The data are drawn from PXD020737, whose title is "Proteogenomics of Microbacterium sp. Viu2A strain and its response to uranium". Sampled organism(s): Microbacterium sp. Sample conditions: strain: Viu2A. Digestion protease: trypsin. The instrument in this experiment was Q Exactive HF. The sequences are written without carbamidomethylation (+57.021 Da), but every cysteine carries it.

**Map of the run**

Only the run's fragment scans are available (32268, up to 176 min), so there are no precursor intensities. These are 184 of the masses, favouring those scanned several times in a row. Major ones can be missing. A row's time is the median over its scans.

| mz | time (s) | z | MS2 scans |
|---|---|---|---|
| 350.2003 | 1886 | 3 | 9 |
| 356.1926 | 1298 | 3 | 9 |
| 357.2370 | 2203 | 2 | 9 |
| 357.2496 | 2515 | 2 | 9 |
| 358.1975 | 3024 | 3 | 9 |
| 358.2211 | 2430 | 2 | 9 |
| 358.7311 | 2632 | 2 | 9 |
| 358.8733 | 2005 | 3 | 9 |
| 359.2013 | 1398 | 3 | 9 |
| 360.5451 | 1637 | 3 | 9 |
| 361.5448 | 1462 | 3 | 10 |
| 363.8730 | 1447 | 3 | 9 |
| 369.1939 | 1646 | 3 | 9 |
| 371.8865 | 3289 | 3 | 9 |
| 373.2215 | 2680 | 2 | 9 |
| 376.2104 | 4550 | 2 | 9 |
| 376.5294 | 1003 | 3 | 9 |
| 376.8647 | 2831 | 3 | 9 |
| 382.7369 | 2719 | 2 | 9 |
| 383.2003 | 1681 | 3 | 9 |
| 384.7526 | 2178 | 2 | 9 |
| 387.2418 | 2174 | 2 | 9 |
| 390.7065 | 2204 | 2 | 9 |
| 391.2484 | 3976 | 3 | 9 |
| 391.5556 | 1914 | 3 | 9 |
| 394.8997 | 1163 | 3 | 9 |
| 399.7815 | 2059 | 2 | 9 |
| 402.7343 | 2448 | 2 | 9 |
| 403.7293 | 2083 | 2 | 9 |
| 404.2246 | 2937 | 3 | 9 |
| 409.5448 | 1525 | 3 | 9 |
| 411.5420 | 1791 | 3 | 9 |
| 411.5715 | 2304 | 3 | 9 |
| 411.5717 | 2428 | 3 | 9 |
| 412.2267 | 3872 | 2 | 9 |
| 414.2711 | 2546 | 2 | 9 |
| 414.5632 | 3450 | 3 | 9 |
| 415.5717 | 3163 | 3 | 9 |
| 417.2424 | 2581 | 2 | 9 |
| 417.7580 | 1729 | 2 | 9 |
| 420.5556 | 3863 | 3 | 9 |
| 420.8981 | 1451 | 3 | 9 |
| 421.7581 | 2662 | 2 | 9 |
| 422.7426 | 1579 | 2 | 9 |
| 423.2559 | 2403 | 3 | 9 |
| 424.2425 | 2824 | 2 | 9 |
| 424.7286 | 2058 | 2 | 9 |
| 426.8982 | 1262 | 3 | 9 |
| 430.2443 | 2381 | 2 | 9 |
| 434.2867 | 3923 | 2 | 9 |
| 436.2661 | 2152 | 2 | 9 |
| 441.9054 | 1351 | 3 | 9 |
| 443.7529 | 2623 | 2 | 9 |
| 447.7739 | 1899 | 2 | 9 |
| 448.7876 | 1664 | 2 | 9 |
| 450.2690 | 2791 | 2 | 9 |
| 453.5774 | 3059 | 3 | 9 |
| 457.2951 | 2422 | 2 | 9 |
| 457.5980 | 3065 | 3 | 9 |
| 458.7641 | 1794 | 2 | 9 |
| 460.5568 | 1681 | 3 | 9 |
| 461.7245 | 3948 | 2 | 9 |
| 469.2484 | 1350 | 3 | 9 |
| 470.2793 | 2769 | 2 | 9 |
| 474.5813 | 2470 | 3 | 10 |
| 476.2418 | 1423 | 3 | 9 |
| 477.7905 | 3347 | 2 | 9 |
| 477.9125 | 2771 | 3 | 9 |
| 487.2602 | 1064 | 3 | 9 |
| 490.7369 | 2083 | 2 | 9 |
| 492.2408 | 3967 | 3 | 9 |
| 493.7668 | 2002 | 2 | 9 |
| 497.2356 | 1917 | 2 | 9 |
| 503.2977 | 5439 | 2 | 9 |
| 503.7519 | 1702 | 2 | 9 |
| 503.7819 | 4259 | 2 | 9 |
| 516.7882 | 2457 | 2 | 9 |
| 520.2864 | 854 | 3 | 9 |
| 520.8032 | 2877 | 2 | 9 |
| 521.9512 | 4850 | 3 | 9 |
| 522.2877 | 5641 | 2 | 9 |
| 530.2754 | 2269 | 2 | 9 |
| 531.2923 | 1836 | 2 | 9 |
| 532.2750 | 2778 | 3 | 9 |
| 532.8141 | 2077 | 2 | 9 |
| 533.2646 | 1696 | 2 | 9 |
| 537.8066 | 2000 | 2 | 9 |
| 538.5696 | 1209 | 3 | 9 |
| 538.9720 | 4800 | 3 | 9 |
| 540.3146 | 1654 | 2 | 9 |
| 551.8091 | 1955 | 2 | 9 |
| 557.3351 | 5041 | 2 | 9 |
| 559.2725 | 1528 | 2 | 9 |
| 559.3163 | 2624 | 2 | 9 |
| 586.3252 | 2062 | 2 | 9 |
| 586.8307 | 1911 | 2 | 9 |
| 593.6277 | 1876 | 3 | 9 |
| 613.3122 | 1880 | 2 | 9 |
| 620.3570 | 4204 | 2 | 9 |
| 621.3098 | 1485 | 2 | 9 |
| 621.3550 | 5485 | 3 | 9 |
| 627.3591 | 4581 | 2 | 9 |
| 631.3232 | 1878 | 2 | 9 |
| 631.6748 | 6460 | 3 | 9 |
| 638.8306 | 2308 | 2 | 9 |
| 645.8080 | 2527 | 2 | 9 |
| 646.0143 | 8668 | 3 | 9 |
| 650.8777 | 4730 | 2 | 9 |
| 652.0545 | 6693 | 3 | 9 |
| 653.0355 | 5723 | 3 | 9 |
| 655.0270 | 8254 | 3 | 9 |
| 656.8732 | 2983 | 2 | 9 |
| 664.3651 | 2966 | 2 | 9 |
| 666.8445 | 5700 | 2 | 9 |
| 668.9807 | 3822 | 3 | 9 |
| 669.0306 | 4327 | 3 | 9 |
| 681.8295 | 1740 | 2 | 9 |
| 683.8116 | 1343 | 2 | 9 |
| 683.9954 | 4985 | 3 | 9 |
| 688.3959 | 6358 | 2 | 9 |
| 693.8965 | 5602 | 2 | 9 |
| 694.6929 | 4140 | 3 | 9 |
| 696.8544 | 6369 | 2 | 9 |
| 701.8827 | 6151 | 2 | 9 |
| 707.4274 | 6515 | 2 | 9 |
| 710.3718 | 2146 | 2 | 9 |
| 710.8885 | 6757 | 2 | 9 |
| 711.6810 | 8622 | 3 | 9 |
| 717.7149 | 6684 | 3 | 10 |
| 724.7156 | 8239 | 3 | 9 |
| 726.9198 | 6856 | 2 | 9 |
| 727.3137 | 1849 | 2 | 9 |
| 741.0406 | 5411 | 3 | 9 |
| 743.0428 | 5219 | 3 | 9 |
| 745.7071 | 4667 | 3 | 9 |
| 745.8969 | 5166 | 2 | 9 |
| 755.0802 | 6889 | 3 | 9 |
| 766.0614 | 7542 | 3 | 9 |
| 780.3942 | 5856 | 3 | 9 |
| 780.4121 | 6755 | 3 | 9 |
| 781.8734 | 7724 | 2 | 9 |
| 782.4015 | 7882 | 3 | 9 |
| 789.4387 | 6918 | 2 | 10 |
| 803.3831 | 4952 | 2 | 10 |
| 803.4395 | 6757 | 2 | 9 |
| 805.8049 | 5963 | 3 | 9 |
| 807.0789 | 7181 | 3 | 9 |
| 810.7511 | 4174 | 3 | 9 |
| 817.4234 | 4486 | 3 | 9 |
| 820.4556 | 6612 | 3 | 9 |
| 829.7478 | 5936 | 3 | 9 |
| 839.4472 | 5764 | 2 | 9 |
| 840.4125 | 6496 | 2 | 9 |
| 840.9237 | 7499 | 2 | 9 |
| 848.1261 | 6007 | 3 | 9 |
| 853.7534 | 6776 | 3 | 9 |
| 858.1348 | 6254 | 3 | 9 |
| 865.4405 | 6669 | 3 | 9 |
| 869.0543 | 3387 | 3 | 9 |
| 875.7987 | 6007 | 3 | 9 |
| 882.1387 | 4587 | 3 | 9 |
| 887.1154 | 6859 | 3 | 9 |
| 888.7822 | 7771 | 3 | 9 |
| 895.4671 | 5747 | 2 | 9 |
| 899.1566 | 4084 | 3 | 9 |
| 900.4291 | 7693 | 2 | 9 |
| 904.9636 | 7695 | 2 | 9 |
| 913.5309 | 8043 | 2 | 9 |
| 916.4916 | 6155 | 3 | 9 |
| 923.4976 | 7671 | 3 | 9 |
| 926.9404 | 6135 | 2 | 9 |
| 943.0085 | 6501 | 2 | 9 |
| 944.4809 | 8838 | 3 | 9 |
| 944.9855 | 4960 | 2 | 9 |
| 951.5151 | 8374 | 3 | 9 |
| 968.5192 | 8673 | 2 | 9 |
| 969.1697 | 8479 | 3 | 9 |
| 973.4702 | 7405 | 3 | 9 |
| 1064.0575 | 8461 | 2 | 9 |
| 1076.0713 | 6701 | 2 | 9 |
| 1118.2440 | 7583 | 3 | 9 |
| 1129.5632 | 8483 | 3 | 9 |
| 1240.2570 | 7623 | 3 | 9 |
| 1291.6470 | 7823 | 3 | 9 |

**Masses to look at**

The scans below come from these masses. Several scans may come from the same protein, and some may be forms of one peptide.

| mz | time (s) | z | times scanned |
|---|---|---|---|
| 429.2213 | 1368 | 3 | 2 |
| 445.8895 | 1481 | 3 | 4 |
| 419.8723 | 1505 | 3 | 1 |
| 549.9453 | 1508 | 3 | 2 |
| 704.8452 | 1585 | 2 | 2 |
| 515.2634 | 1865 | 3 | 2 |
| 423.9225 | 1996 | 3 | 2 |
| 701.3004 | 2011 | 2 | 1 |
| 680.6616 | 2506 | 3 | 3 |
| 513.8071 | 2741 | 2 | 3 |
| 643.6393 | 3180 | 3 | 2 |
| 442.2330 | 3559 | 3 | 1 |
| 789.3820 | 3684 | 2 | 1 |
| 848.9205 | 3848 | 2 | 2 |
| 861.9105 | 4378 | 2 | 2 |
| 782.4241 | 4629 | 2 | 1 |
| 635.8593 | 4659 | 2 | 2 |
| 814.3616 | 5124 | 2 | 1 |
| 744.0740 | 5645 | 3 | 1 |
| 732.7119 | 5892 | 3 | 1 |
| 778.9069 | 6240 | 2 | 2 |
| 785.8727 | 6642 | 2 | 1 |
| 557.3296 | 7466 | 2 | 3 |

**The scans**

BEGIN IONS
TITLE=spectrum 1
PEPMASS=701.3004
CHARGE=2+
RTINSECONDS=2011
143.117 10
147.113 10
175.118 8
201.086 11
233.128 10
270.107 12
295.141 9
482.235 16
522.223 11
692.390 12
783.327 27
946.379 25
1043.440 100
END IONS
Top hit: EASAPYGEDGSYR (0.99)
Source protein: Fe-S cluster assembly protein HesB (PWF71_15500, A0AAJ6AML5, Microbacterium maritypicum)
Peak labels:
m/z 1043.440: y9
m/z 783.327: y7
m/z 946.379: y8
m/z 482.235: y4
m/z 270.107: b3-H2O
m/z 201.086: b2
m/z 522.223: y9 2+
m/z 175.118: y1

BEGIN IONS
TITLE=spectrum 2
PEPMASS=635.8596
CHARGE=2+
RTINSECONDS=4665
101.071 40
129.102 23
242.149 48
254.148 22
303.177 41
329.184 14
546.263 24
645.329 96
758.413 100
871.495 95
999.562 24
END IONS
Top hit: ASLQLLVQDAGR (0.99)
Source protein: 5-oxoprolinase/urea amidolyase family protein (F6W70_11615, A0AAD3ZY50, Microbacterium maritypicum)
Peak labels:
m/z 758.413: y7
m/z 645.329: y6
m/z 871.495: y8
m/z 242.149: int LQ
m/z 303.177: y3
m/z 101.071: immonium Q
m/z 999.562: y9
m/z 546.263: y5
m/z 254.148: b3-H2O
m/z 329.184: int SLQ

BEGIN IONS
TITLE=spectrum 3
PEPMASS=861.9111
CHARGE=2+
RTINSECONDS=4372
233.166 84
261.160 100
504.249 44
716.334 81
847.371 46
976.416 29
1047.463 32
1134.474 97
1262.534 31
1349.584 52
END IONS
Top hit: LFLSGASAEMPDSQNR (0.99)
Source protein: Division/cell wall cluster transcriptional repressor MraZ (mraZ, A0ACD4B9V0, Microbacterium maritypicum)
Peak labels:
m/z 261.160: b2
m/z 1134.474: y10
m/z 233.166: a2
m/z 716.334: y6
m/z 1349.584: y13
m/z 847.371: y7
m/z 504.249: y4
m/z 1047.463: y9
m/z 1262.534: y12
m/z 976.416: y8

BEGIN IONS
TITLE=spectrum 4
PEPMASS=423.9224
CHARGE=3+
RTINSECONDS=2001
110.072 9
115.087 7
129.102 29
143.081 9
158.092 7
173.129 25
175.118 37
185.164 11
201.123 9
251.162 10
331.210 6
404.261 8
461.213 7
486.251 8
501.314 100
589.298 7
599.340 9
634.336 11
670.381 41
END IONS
Top hit: AAVLESVGGVVLR (0.90)
Source protein: 5-oxoprolinase/urea amidolyase family protein (F6W70_11615, A0AAD3ZY50, Microbacterium maritypicum)
Peak labels:
m/z 670.381: b7
m/z 175.118: y1
m/z 143.081: b2
m/z 115.087: a2
m/z 158.092: y1-NH3

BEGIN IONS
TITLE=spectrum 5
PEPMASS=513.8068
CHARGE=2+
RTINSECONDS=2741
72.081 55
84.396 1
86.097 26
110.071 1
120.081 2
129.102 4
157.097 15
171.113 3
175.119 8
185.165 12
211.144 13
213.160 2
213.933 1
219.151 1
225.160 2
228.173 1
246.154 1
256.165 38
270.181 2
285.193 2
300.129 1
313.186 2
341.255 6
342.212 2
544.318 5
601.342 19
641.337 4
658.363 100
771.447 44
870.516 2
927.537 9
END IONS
Top hit: VGVIGGGQLAR (0.99)
Source protein: N5-carboxyaminoimidazole ribonucleotide synthase (purK, A0AAD3X4E4, Microbacterium maritypicum)
Peak labels:
m/z 658.363: y7
m/z 72.081: immonium V
m/z 771.447: y8
m/z 256.165: b3
m/z 86.097: immonium L/I
m/z 601.342: y6
m/z 157.097: b2
m/z 185.165: int VI-CO
m/z 927.537: y10
m/z 175.119: y1
m/z 544.318: y5
m/z 129.102: a2
m/z 641.337: y7-NH3
m/z 171.113: int IG
m/z 213.160: int VI
m/z 313.186: int QLA
m/z 870.516: y9
m/z 342.212: y3-NH3
m/z 270.181: int GVI
m/z 300.129: int GGGQ
m/z 246.154: y2
m/z 228.173: a3

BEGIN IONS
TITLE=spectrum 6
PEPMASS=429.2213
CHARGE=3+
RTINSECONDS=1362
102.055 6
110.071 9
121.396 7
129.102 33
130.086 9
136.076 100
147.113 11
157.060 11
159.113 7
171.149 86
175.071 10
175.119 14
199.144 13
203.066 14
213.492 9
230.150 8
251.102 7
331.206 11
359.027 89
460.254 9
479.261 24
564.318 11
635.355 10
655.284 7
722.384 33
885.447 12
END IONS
Top hit: VVSDYSAGMTKK (0.99)
Source protein: ATP-binding cassette domain-containing protein (PWF71_05685, A0AAJ5VDD9, Microbacterium maritypicum)
Peak labels:
m/z 136.076: immonium Y
m/z 171.149: a2
m/z 129.102: y1-H2O
m/z 722.384: y7
m/z 203.066: int SD
m/z 199.144: b2
m/z 885.447: y8
m/z 147.113: y1
m/z 564.318: y5
m/z 635.355: y6
m/z 175.071: int SD-CO
m/z 130.086: y1-NH3
m/z 230.150: int TK
m/z 251.102: int YS

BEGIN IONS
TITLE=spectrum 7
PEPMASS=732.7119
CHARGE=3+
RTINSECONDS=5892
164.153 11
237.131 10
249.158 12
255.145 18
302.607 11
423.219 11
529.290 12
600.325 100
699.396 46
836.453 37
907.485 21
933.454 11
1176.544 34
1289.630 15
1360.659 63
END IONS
Top hit: YLEREIEQDLAHVAWAPR (0.90)
Source protein: GTPase Der (der, A0A4Y4BCM1, Microbacterium maritypicum)
Peak labels:
m/z 600.325: y5
m/z 1360.659: b11
m/z 699.396: y6
m/z 836.453: y7
m/z 1176.544: b9
m/z 907.485: y8
m/z 255.145: y2-NH3
m/z 1289.630: b10
m/z 529.290: y4
m/z 249.158: a2
m/z 933.454: b7
m/z 237.131: int HV

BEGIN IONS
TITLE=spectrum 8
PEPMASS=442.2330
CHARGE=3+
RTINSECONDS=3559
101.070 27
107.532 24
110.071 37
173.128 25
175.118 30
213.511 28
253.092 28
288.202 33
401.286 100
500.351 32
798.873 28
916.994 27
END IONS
Top hit: GADHDVETVLLR (0.90)
Source protein: Type I pantothenate kinase (coaA, A0ACD4B8N1, Microbacterium maritypicum)
Peak labels:
m/z 401.286: y3
m/z 110.071: immonium H
m/z 288.202: y2
m/z 500.351: y4
m/z 175.118: y1
m/z 253.092: int DH
m/z 101.070: a2

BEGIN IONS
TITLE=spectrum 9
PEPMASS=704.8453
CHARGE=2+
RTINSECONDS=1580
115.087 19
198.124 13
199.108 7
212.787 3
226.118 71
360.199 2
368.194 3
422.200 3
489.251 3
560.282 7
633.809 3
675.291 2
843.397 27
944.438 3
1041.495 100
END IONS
Top hit: AAPQPTPADAEGAGR (0.99)
Source protein: 5-oxoprolinase/urea amidolyase family protein (F6W70_11615, A0AAD3ZY50, Microbacterium maritypicum)
Peak labels:
m/z 1041.495: y11
m/z 226.118: int PQ
m/z 843.397: y9
m/z 115.087: a2
m/z 198.124: int PQ-CO
m/z 560.282: y6
m/z 199.108: int PT
m/z 368.194: b4
m/z 944.438: y10
m/z 422.200: y9 2+
m/z 633.809: y13 2+
m/z 360.199: y4

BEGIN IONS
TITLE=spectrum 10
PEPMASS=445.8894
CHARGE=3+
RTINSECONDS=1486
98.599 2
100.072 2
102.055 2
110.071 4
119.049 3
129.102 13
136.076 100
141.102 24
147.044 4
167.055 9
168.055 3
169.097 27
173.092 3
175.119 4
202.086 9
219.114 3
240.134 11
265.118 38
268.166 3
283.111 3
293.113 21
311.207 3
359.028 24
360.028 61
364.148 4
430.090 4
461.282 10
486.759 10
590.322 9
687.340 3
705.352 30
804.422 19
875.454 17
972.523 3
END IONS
Top hit: YEAPAVDETRGK (0.99)
Source protein: Xylose transport system permease protein XylH (MLI01_25330, A0A4Y4B780, Microbacterium maritypicum)
Peak labels:
m/z 136.076: immonium Y
m/z 265.118: a2
m/z 705.352: y6
m/z 169.097: int AP
m/z 141.102: int AP-CO
m/z 293.113: b2
m/z 804.422: y7
m/z 875.454: y8
m/z 129.102: y1-H2O
m/z 240.134: int APA
m/z 486.759: y9 2+
m/z 461.282: y4
m/z 590.322: y5
m/z 364.148: b3
m/z 972.523: y9
m/z 268.166: int PAV
m/z 687.340: y6-H2O
m/z 102.055: immonium E

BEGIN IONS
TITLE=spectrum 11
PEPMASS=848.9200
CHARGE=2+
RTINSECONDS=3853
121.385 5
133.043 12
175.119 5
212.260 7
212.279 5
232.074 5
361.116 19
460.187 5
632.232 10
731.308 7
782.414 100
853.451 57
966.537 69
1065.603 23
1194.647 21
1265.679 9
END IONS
Top hit: DGVCAEVIAPAPAAAER (0.90)
Source protein: N5-carboxyaminoimidazole ribonucleotide synthase (purK, A0AAD3X4E4, Microbacterium maritypicum)
Peak labels:
m/z 782.414: y8
m/z 966.537: y10
m/z 853.451: y9
m/z 1065.603: y11
m/z 1194.647: y12
m/z 361.116: int CAE
m/z 133.043: immonium C(cam)
m/z 632.232: b6
m/z 1265.679: y13
m/z 731.308: b7
m/z 175.119: y1
m/z 232.074: int CA
m/z 460.187: int VCAE

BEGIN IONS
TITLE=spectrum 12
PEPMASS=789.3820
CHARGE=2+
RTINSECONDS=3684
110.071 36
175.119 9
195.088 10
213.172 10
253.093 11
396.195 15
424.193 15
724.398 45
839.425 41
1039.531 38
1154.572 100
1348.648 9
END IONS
Top hit: GTAGHDSIDFSTLTR (0.90)
Source protein: Citrate synthase (gltA, A0A4Y4BAI9, Microbacterium maritypicum)
Peak labels:
m/z 1154.572: y10
m/z 724.398: y6
m/z 839.425: y7
m/z 110.071: immonium H
m/z 424.193: b5
m/z 253.093: int HD
m/z 195.088: int GH
m/z 175.119: y1
m/z 1348.648: y12

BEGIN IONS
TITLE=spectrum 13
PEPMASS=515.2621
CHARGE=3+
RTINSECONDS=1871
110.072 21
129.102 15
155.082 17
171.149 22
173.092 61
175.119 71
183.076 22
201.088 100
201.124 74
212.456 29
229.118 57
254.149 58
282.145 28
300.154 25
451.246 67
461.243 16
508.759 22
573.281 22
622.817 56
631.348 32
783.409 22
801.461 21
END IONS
Top hit: EAVVEDTPGVTRDR (0.90)
Source protein: GTPase Der (der, A0A4Y4BCM1, Microbacterium maritypicum)
Peak labels:
m/z 201.088: b2
m/z 201.124: int VT
m/z 175.119: y1
m/z 451.246: y8 2+
m/z 173.092: a2
m/z 254.149: int PGV
m/z 229.118: int VE
m/z 622.817: y11 2+
m/z 282.145: b3-H2O
m/z 300.154: b3
m/z 783.409: y7-NH3
m/z 183.076: b2-H2O
m/z 573.281: y10 2+
m/z 508.759: y9 2+
m/z 155.082: int PG

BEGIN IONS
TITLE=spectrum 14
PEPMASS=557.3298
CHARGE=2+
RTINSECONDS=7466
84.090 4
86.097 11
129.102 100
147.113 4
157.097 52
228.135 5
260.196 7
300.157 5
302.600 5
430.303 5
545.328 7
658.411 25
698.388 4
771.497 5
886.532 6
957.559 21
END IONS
Top hit: GVADLLDAVLK (0.99)
Source protein: GTPase Der (der, A0A4Y4BCM1, Microbacterium maritypicum)
Peak labels:
m/z 129.102: a2
m/z 157.097: b2
m/z 658.411: y6
m/z 957.559: y9
m/z 86.097: immonium L/I
m/z 545.328: y5
m/z 260.196: y2
m/z 886.532: y8
m/z 300.157: int ADL
m/z 228.135: b3
m/z 771.497: y7
m/z 430.303: y4
m/z 147.113: y1

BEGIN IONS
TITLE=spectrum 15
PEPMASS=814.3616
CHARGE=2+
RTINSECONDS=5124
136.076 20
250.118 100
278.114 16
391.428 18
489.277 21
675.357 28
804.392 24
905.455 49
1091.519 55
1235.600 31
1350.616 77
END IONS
Top hit: NYDGSWTEWGSAVR (0.99)
Source protein: Sulfurtransferase (F6W70_08780, A0A4Y4B5P2, Microbacterium maritypicum)
Peak labels:
m/z 250.118: a2
m/z 1350.616: y12
m/z 1091.519: y9
m/z 905.455: y8
m/z 1235.600: y11
m/z 675.357: y6
m/z 804.392: y7
m/z 489.277: y5
m/z 136.076: immonium Y
m/z 278.114: b2

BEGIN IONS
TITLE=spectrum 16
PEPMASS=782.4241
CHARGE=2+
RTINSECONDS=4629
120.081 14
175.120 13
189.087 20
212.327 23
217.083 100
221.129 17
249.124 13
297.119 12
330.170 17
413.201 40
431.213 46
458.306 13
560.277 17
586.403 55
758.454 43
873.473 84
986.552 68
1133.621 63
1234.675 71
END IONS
Top hit: SEITFIDGDKGILR (0.99)
Source protein: Citrate synthase (gltA, A0A4Y4BAI9, Microbacterium maritypicum)
Peak labels:
m/z 217.083: b2
m/z 873.473: y8
m/z 1234.675: y11
m/z 986.552: y9
m/z 1133.621: y10
m/z 586.403: y5
m/z 431.213: b4
m/z 758.454: y7
m/z 413.201: b4-H2O
m/z 189.087: a2
m/z 221.129: int TF-CO
m/z 560.277: b5-H2O
m/z 330.170: b3
m/z 120.081: immonium F
m/z 175.120: y1
m/z 458.306: y4
m/z 249.124: int TF

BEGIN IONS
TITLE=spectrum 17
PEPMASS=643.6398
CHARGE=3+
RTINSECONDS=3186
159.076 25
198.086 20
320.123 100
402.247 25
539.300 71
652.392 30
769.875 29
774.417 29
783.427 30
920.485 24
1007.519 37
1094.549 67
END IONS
Top hit: GDFASGASAASSHMIHGGIR (0.90)
Source protein: Glycerol-3-phosphate dehydrogenase/oxidase (F6W70_07620, A0AAD3X6D5, Microbacterium maritypicum)
Peak labels:
m/z 320.123: b3
m/z 539.300: y5
m/z 1094.549: y10
m/z 1007.519: y9
m/z 783.427: y7
m/z 652.392: y6
m/z 769.875: y16 2+
m/z 159.076: int AS
m/z 402.247: y4
m/z 920.485: y8

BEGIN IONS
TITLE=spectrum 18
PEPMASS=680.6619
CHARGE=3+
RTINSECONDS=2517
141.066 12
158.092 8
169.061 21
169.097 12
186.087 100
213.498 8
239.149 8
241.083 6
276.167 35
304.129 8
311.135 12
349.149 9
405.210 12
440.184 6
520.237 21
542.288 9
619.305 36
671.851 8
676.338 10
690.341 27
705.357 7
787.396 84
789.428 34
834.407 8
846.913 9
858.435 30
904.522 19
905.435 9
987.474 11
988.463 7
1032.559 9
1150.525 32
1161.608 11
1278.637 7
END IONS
Top hit: ANYPTSQKYEAPAVDETR (0.99)
Source protein: Xylose transport system permease protein XylH (MLI01_25330, A0A4Y4B780, Microbacterium maritypicum)
Peak labels:
m/z 186.087: b2
m/z 787.396: y7
m/z 619.305: y5
m/z 276.167: y2
m/z 858.435: y8
m/z 690.341: y6
m/z 169.061: b2-NH3
m/z 520.237: y4
m/z 405.210: y3
m/z 169.097: int AP
m/z 987.474: y9
m/z 349.149: b3
m/z 158.092: a2
m/z 1278.637: y11
m/z 705.357: int PTSQKY

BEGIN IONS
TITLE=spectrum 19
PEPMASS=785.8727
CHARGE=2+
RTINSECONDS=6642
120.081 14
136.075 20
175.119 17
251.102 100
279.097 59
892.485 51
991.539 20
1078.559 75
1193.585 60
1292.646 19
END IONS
Top hit: DYVDGEGFAELLSR (0.90)
Source protein: Sulfurtransferase (F6W70_08780, A0A4Y4B5P2, Microbacterium maritypicum)
Peak labels:
m/z 251.102: a2
m/z 1078.559: y10
m/z 1193.585: y11
m/z 279.097: b2
m/z 892.485: y8
m/z 136.075: immonium Y
m/z 1292.646: y12
m/z 175.119: y1
m/z 120.081: immonium F

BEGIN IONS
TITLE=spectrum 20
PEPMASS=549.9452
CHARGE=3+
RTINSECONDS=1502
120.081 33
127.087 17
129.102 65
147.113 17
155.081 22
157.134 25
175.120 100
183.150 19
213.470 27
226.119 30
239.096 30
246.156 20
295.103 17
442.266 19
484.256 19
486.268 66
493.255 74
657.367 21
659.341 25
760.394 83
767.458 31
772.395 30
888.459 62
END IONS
Top hit: unassigned

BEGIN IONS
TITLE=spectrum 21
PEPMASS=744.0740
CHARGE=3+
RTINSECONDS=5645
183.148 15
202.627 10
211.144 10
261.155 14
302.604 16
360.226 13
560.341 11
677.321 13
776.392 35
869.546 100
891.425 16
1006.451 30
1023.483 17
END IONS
Top hit: DYRIEVDDKGAVPLVSLVGGK (0.90)
Source protein: Glycerol-3-phosphate dehydrogenase/oxidase (F6W70_07620, A0AAD3X6D5, Microbacterium maritypicum)
Peak labels:
m/z 869.546: y9
m/z 776.392: b6
m/z 1006.451: b8
m/z 891.425: b7
m/z 183.148: int PL-CO
m/z 261.155: y3
m/z 677.321: b5
m/z 360.226: y4
m/z 560.341: y6
m/z 211.144: int PL

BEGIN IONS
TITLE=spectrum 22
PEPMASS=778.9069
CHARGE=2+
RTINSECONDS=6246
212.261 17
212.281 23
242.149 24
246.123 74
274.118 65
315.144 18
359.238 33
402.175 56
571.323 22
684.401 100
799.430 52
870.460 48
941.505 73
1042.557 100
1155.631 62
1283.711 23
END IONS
Top hit: SWQLTAADLPDLAR (0.99)
Source protein: DUF917 domain-containing protein (NMQ05_03460, A0ACD4B810, Microbacterium maritypicum)
Peak labels:
m/z 684.401: y6
m/z 1042.557: y10
m/z 246.123: a2
m/z 941.505: y9
m/z 274.118: b2
m/z 1155.631: y11
m/z 402.175: b3
m/z 799.430: y7
m/z 870.460: y8
m/z 359.238: y3
m/z 242.149: int QL
m/z 1283.711: y12
m/z 571.323: y5
m/z 315.144: int WQ

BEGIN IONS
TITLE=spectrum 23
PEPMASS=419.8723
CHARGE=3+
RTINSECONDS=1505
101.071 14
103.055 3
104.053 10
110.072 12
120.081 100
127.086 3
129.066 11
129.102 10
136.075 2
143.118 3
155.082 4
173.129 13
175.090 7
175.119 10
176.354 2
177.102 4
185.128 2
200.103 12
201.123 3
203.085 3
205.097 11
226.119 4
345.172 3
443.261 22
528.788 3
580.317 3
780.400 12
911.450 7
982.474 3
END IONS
Top hit: FGAAMAEHPQAK (0.99)
Source protein: N5-carboxyaminoimidazole ribonucleotide synthase (purK, A0AAD3X4E4, Microbacterium maritypicum)
Peak labels:
m/z 120.081: immonium F
m/z 443.261: y4
m/z 101.071: immonium Q
m/z 780.400: y7
m/z 110.072: immonium H
m/z 200.103: int QA
m/z 129.066: int GA
m/z 205.097: b2
m/z 129.102: y1-H2O
m/z 104.053: immonium M
m/z 175.090: int AM-CO
m/z 911.450: y8
m/z 226.119: int PQ
m/z 177.102: a2
m/z 580.317: y5
m/z 203.085: int AM
m/z 201.123: y2-NH3
m/z 982.474: y9

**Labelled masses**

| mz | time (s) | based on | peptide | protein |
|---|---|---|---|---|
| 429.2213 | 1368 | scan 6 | VVSDYSAGMTKK | ATP-binding cassette domain-containing protein (A0AAJ5VDD9) |
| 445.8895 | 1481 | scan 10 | YEAPAVDETRGK | Xylose transport system permease protein XylH (A0A4Y4B780) |
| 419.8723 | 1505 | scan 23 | FGAAMAEHPQAK | purK |
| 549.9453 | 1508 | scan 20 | unknown | - |
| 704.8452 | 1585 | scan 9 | AAPQPTPADAEGAGR | 5-oxoprolinase/urea amidolyase family protein (A0AAD3ZY50) |
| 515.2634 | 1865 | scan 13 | EAVVEDTPGVTRDR | der |
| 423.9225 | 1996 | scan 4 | AAVLESVGGVVLR | 5-oxoprolinase/urea amidolyase family protein (A0AAD3ZY50) |
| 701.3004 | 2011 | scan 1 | EASAPYGEDGSYR | Fe-S cluster assembly protein HesB (A0AAJ6AML5) |
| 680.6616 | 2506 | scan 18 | ANYPTSQKYEAPAVDETR | Xylose transport system permease protein XylH (A0A4Y4B780) |
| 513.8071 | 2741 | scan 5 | VGVIGGGQLAR | purK |
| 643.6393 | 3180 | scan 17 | GDFASGASAASSHMIHGGIR | Glycerol-3-phosphate dehydrogenase/oxidase (A0AAD3X6D5) |
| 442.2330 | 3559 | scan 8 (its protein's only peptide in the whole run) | GADHDVETVLLR | coaA (rests on one peptide) |
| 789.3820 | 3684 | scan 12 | GTAGHDSIDFSTLTR | gltA |
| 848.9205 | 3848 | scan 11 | DGVCAEVIAPAPAAAER | purK |
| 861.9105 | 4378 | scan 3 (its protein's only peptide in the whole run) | LFLSGASAEMPDSQNR | mraZ (rests on one peptide) |
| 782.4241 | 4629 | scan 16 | SEITFIDGDKGILR | gltA |
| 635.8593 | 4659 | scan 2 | ASLQLLVQDAGR | 5-oxoprolinase/urea amidolyase family protein (A0AAD3ZY50) |
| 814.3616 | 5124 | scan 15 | NYDGSWTEWGSAVR | Sulfurtransferase (A0A4Y4B5P2) |
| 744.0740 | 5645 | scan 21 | DYRIEVDDKGAVPLVSLVGGK | Glycerol-3-phosphate dehydrogenase/oxidase (A0AAD3X6D5) |
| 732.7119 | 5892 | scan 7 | YLEREIEQDLAHVAWAPR | der |
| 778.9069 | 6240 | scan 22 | SWQLTAADLPDLAR | DUF917 domain-containing protein (A0ACD4B810) |
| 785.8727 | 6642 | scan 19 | DYVDGEGFAELLSR | Sulfurtransferase (A0A4Y4B5P2) |
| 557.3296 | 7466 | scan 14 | GVADLLDAVLK | der |

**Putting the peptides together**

- Scans 2, 4 and 9: 3 peptides of 5-oxoprolinase/urea amidolyase family protein (F6W70_11615, A0AAD3ZY50, Microbacterium maritypicum). These scans cover residues 229-243, 254-265 and 297-309 of its 539 residues.
- Scans 5, 11 and 23: 3 peptides of N5-carboxyaminoimidazole ribonucleotide synthase (purK, A0AAD3X4E4, Microbacterium maritypicum). These scans cover residues 5-15, 209-225 and 324-335 of its 374 residues.
- Scans 7, 13 and 14: 3 peptides of GTPase Der (der, A0A4Y4BCM1, Microbacterium maritypicum). These scans cover residues 90-103, 213-223 and 376-393 of its 506 residues.
- Scans 10 and 18: 2 peptides of Xylose transport system permease protein XylH (MLI01_25330, A0A4Y4B780, Microbacterium maritypicum). These scans cover residues 437-456 of its 456 residues.
- Scans 12 and 16: 2 peptides of Citrate synthase (gltA, A0A4Y4BAI9, Microbacterium maritypicum). These scans cover residues 46-60 and 79-92 of its 450 residues.
- Scans 15 and 19: 2 peptides of Sulfurtransferase (F6W70_08780, A0A4Y4B5P2, Microbacterium maritypicum). These scans cover residues 72-85 and 272-285 of its 297 residues.
- Scans 17 and 21: 2 peptides of Glycerol-3-phosphate dehydrogenase/oxidase (F6W70_07620, A0AAD3X6D5, Microbacterium maritypicum). These scans cover residues 54-73 and 377-397 of its 569 residues.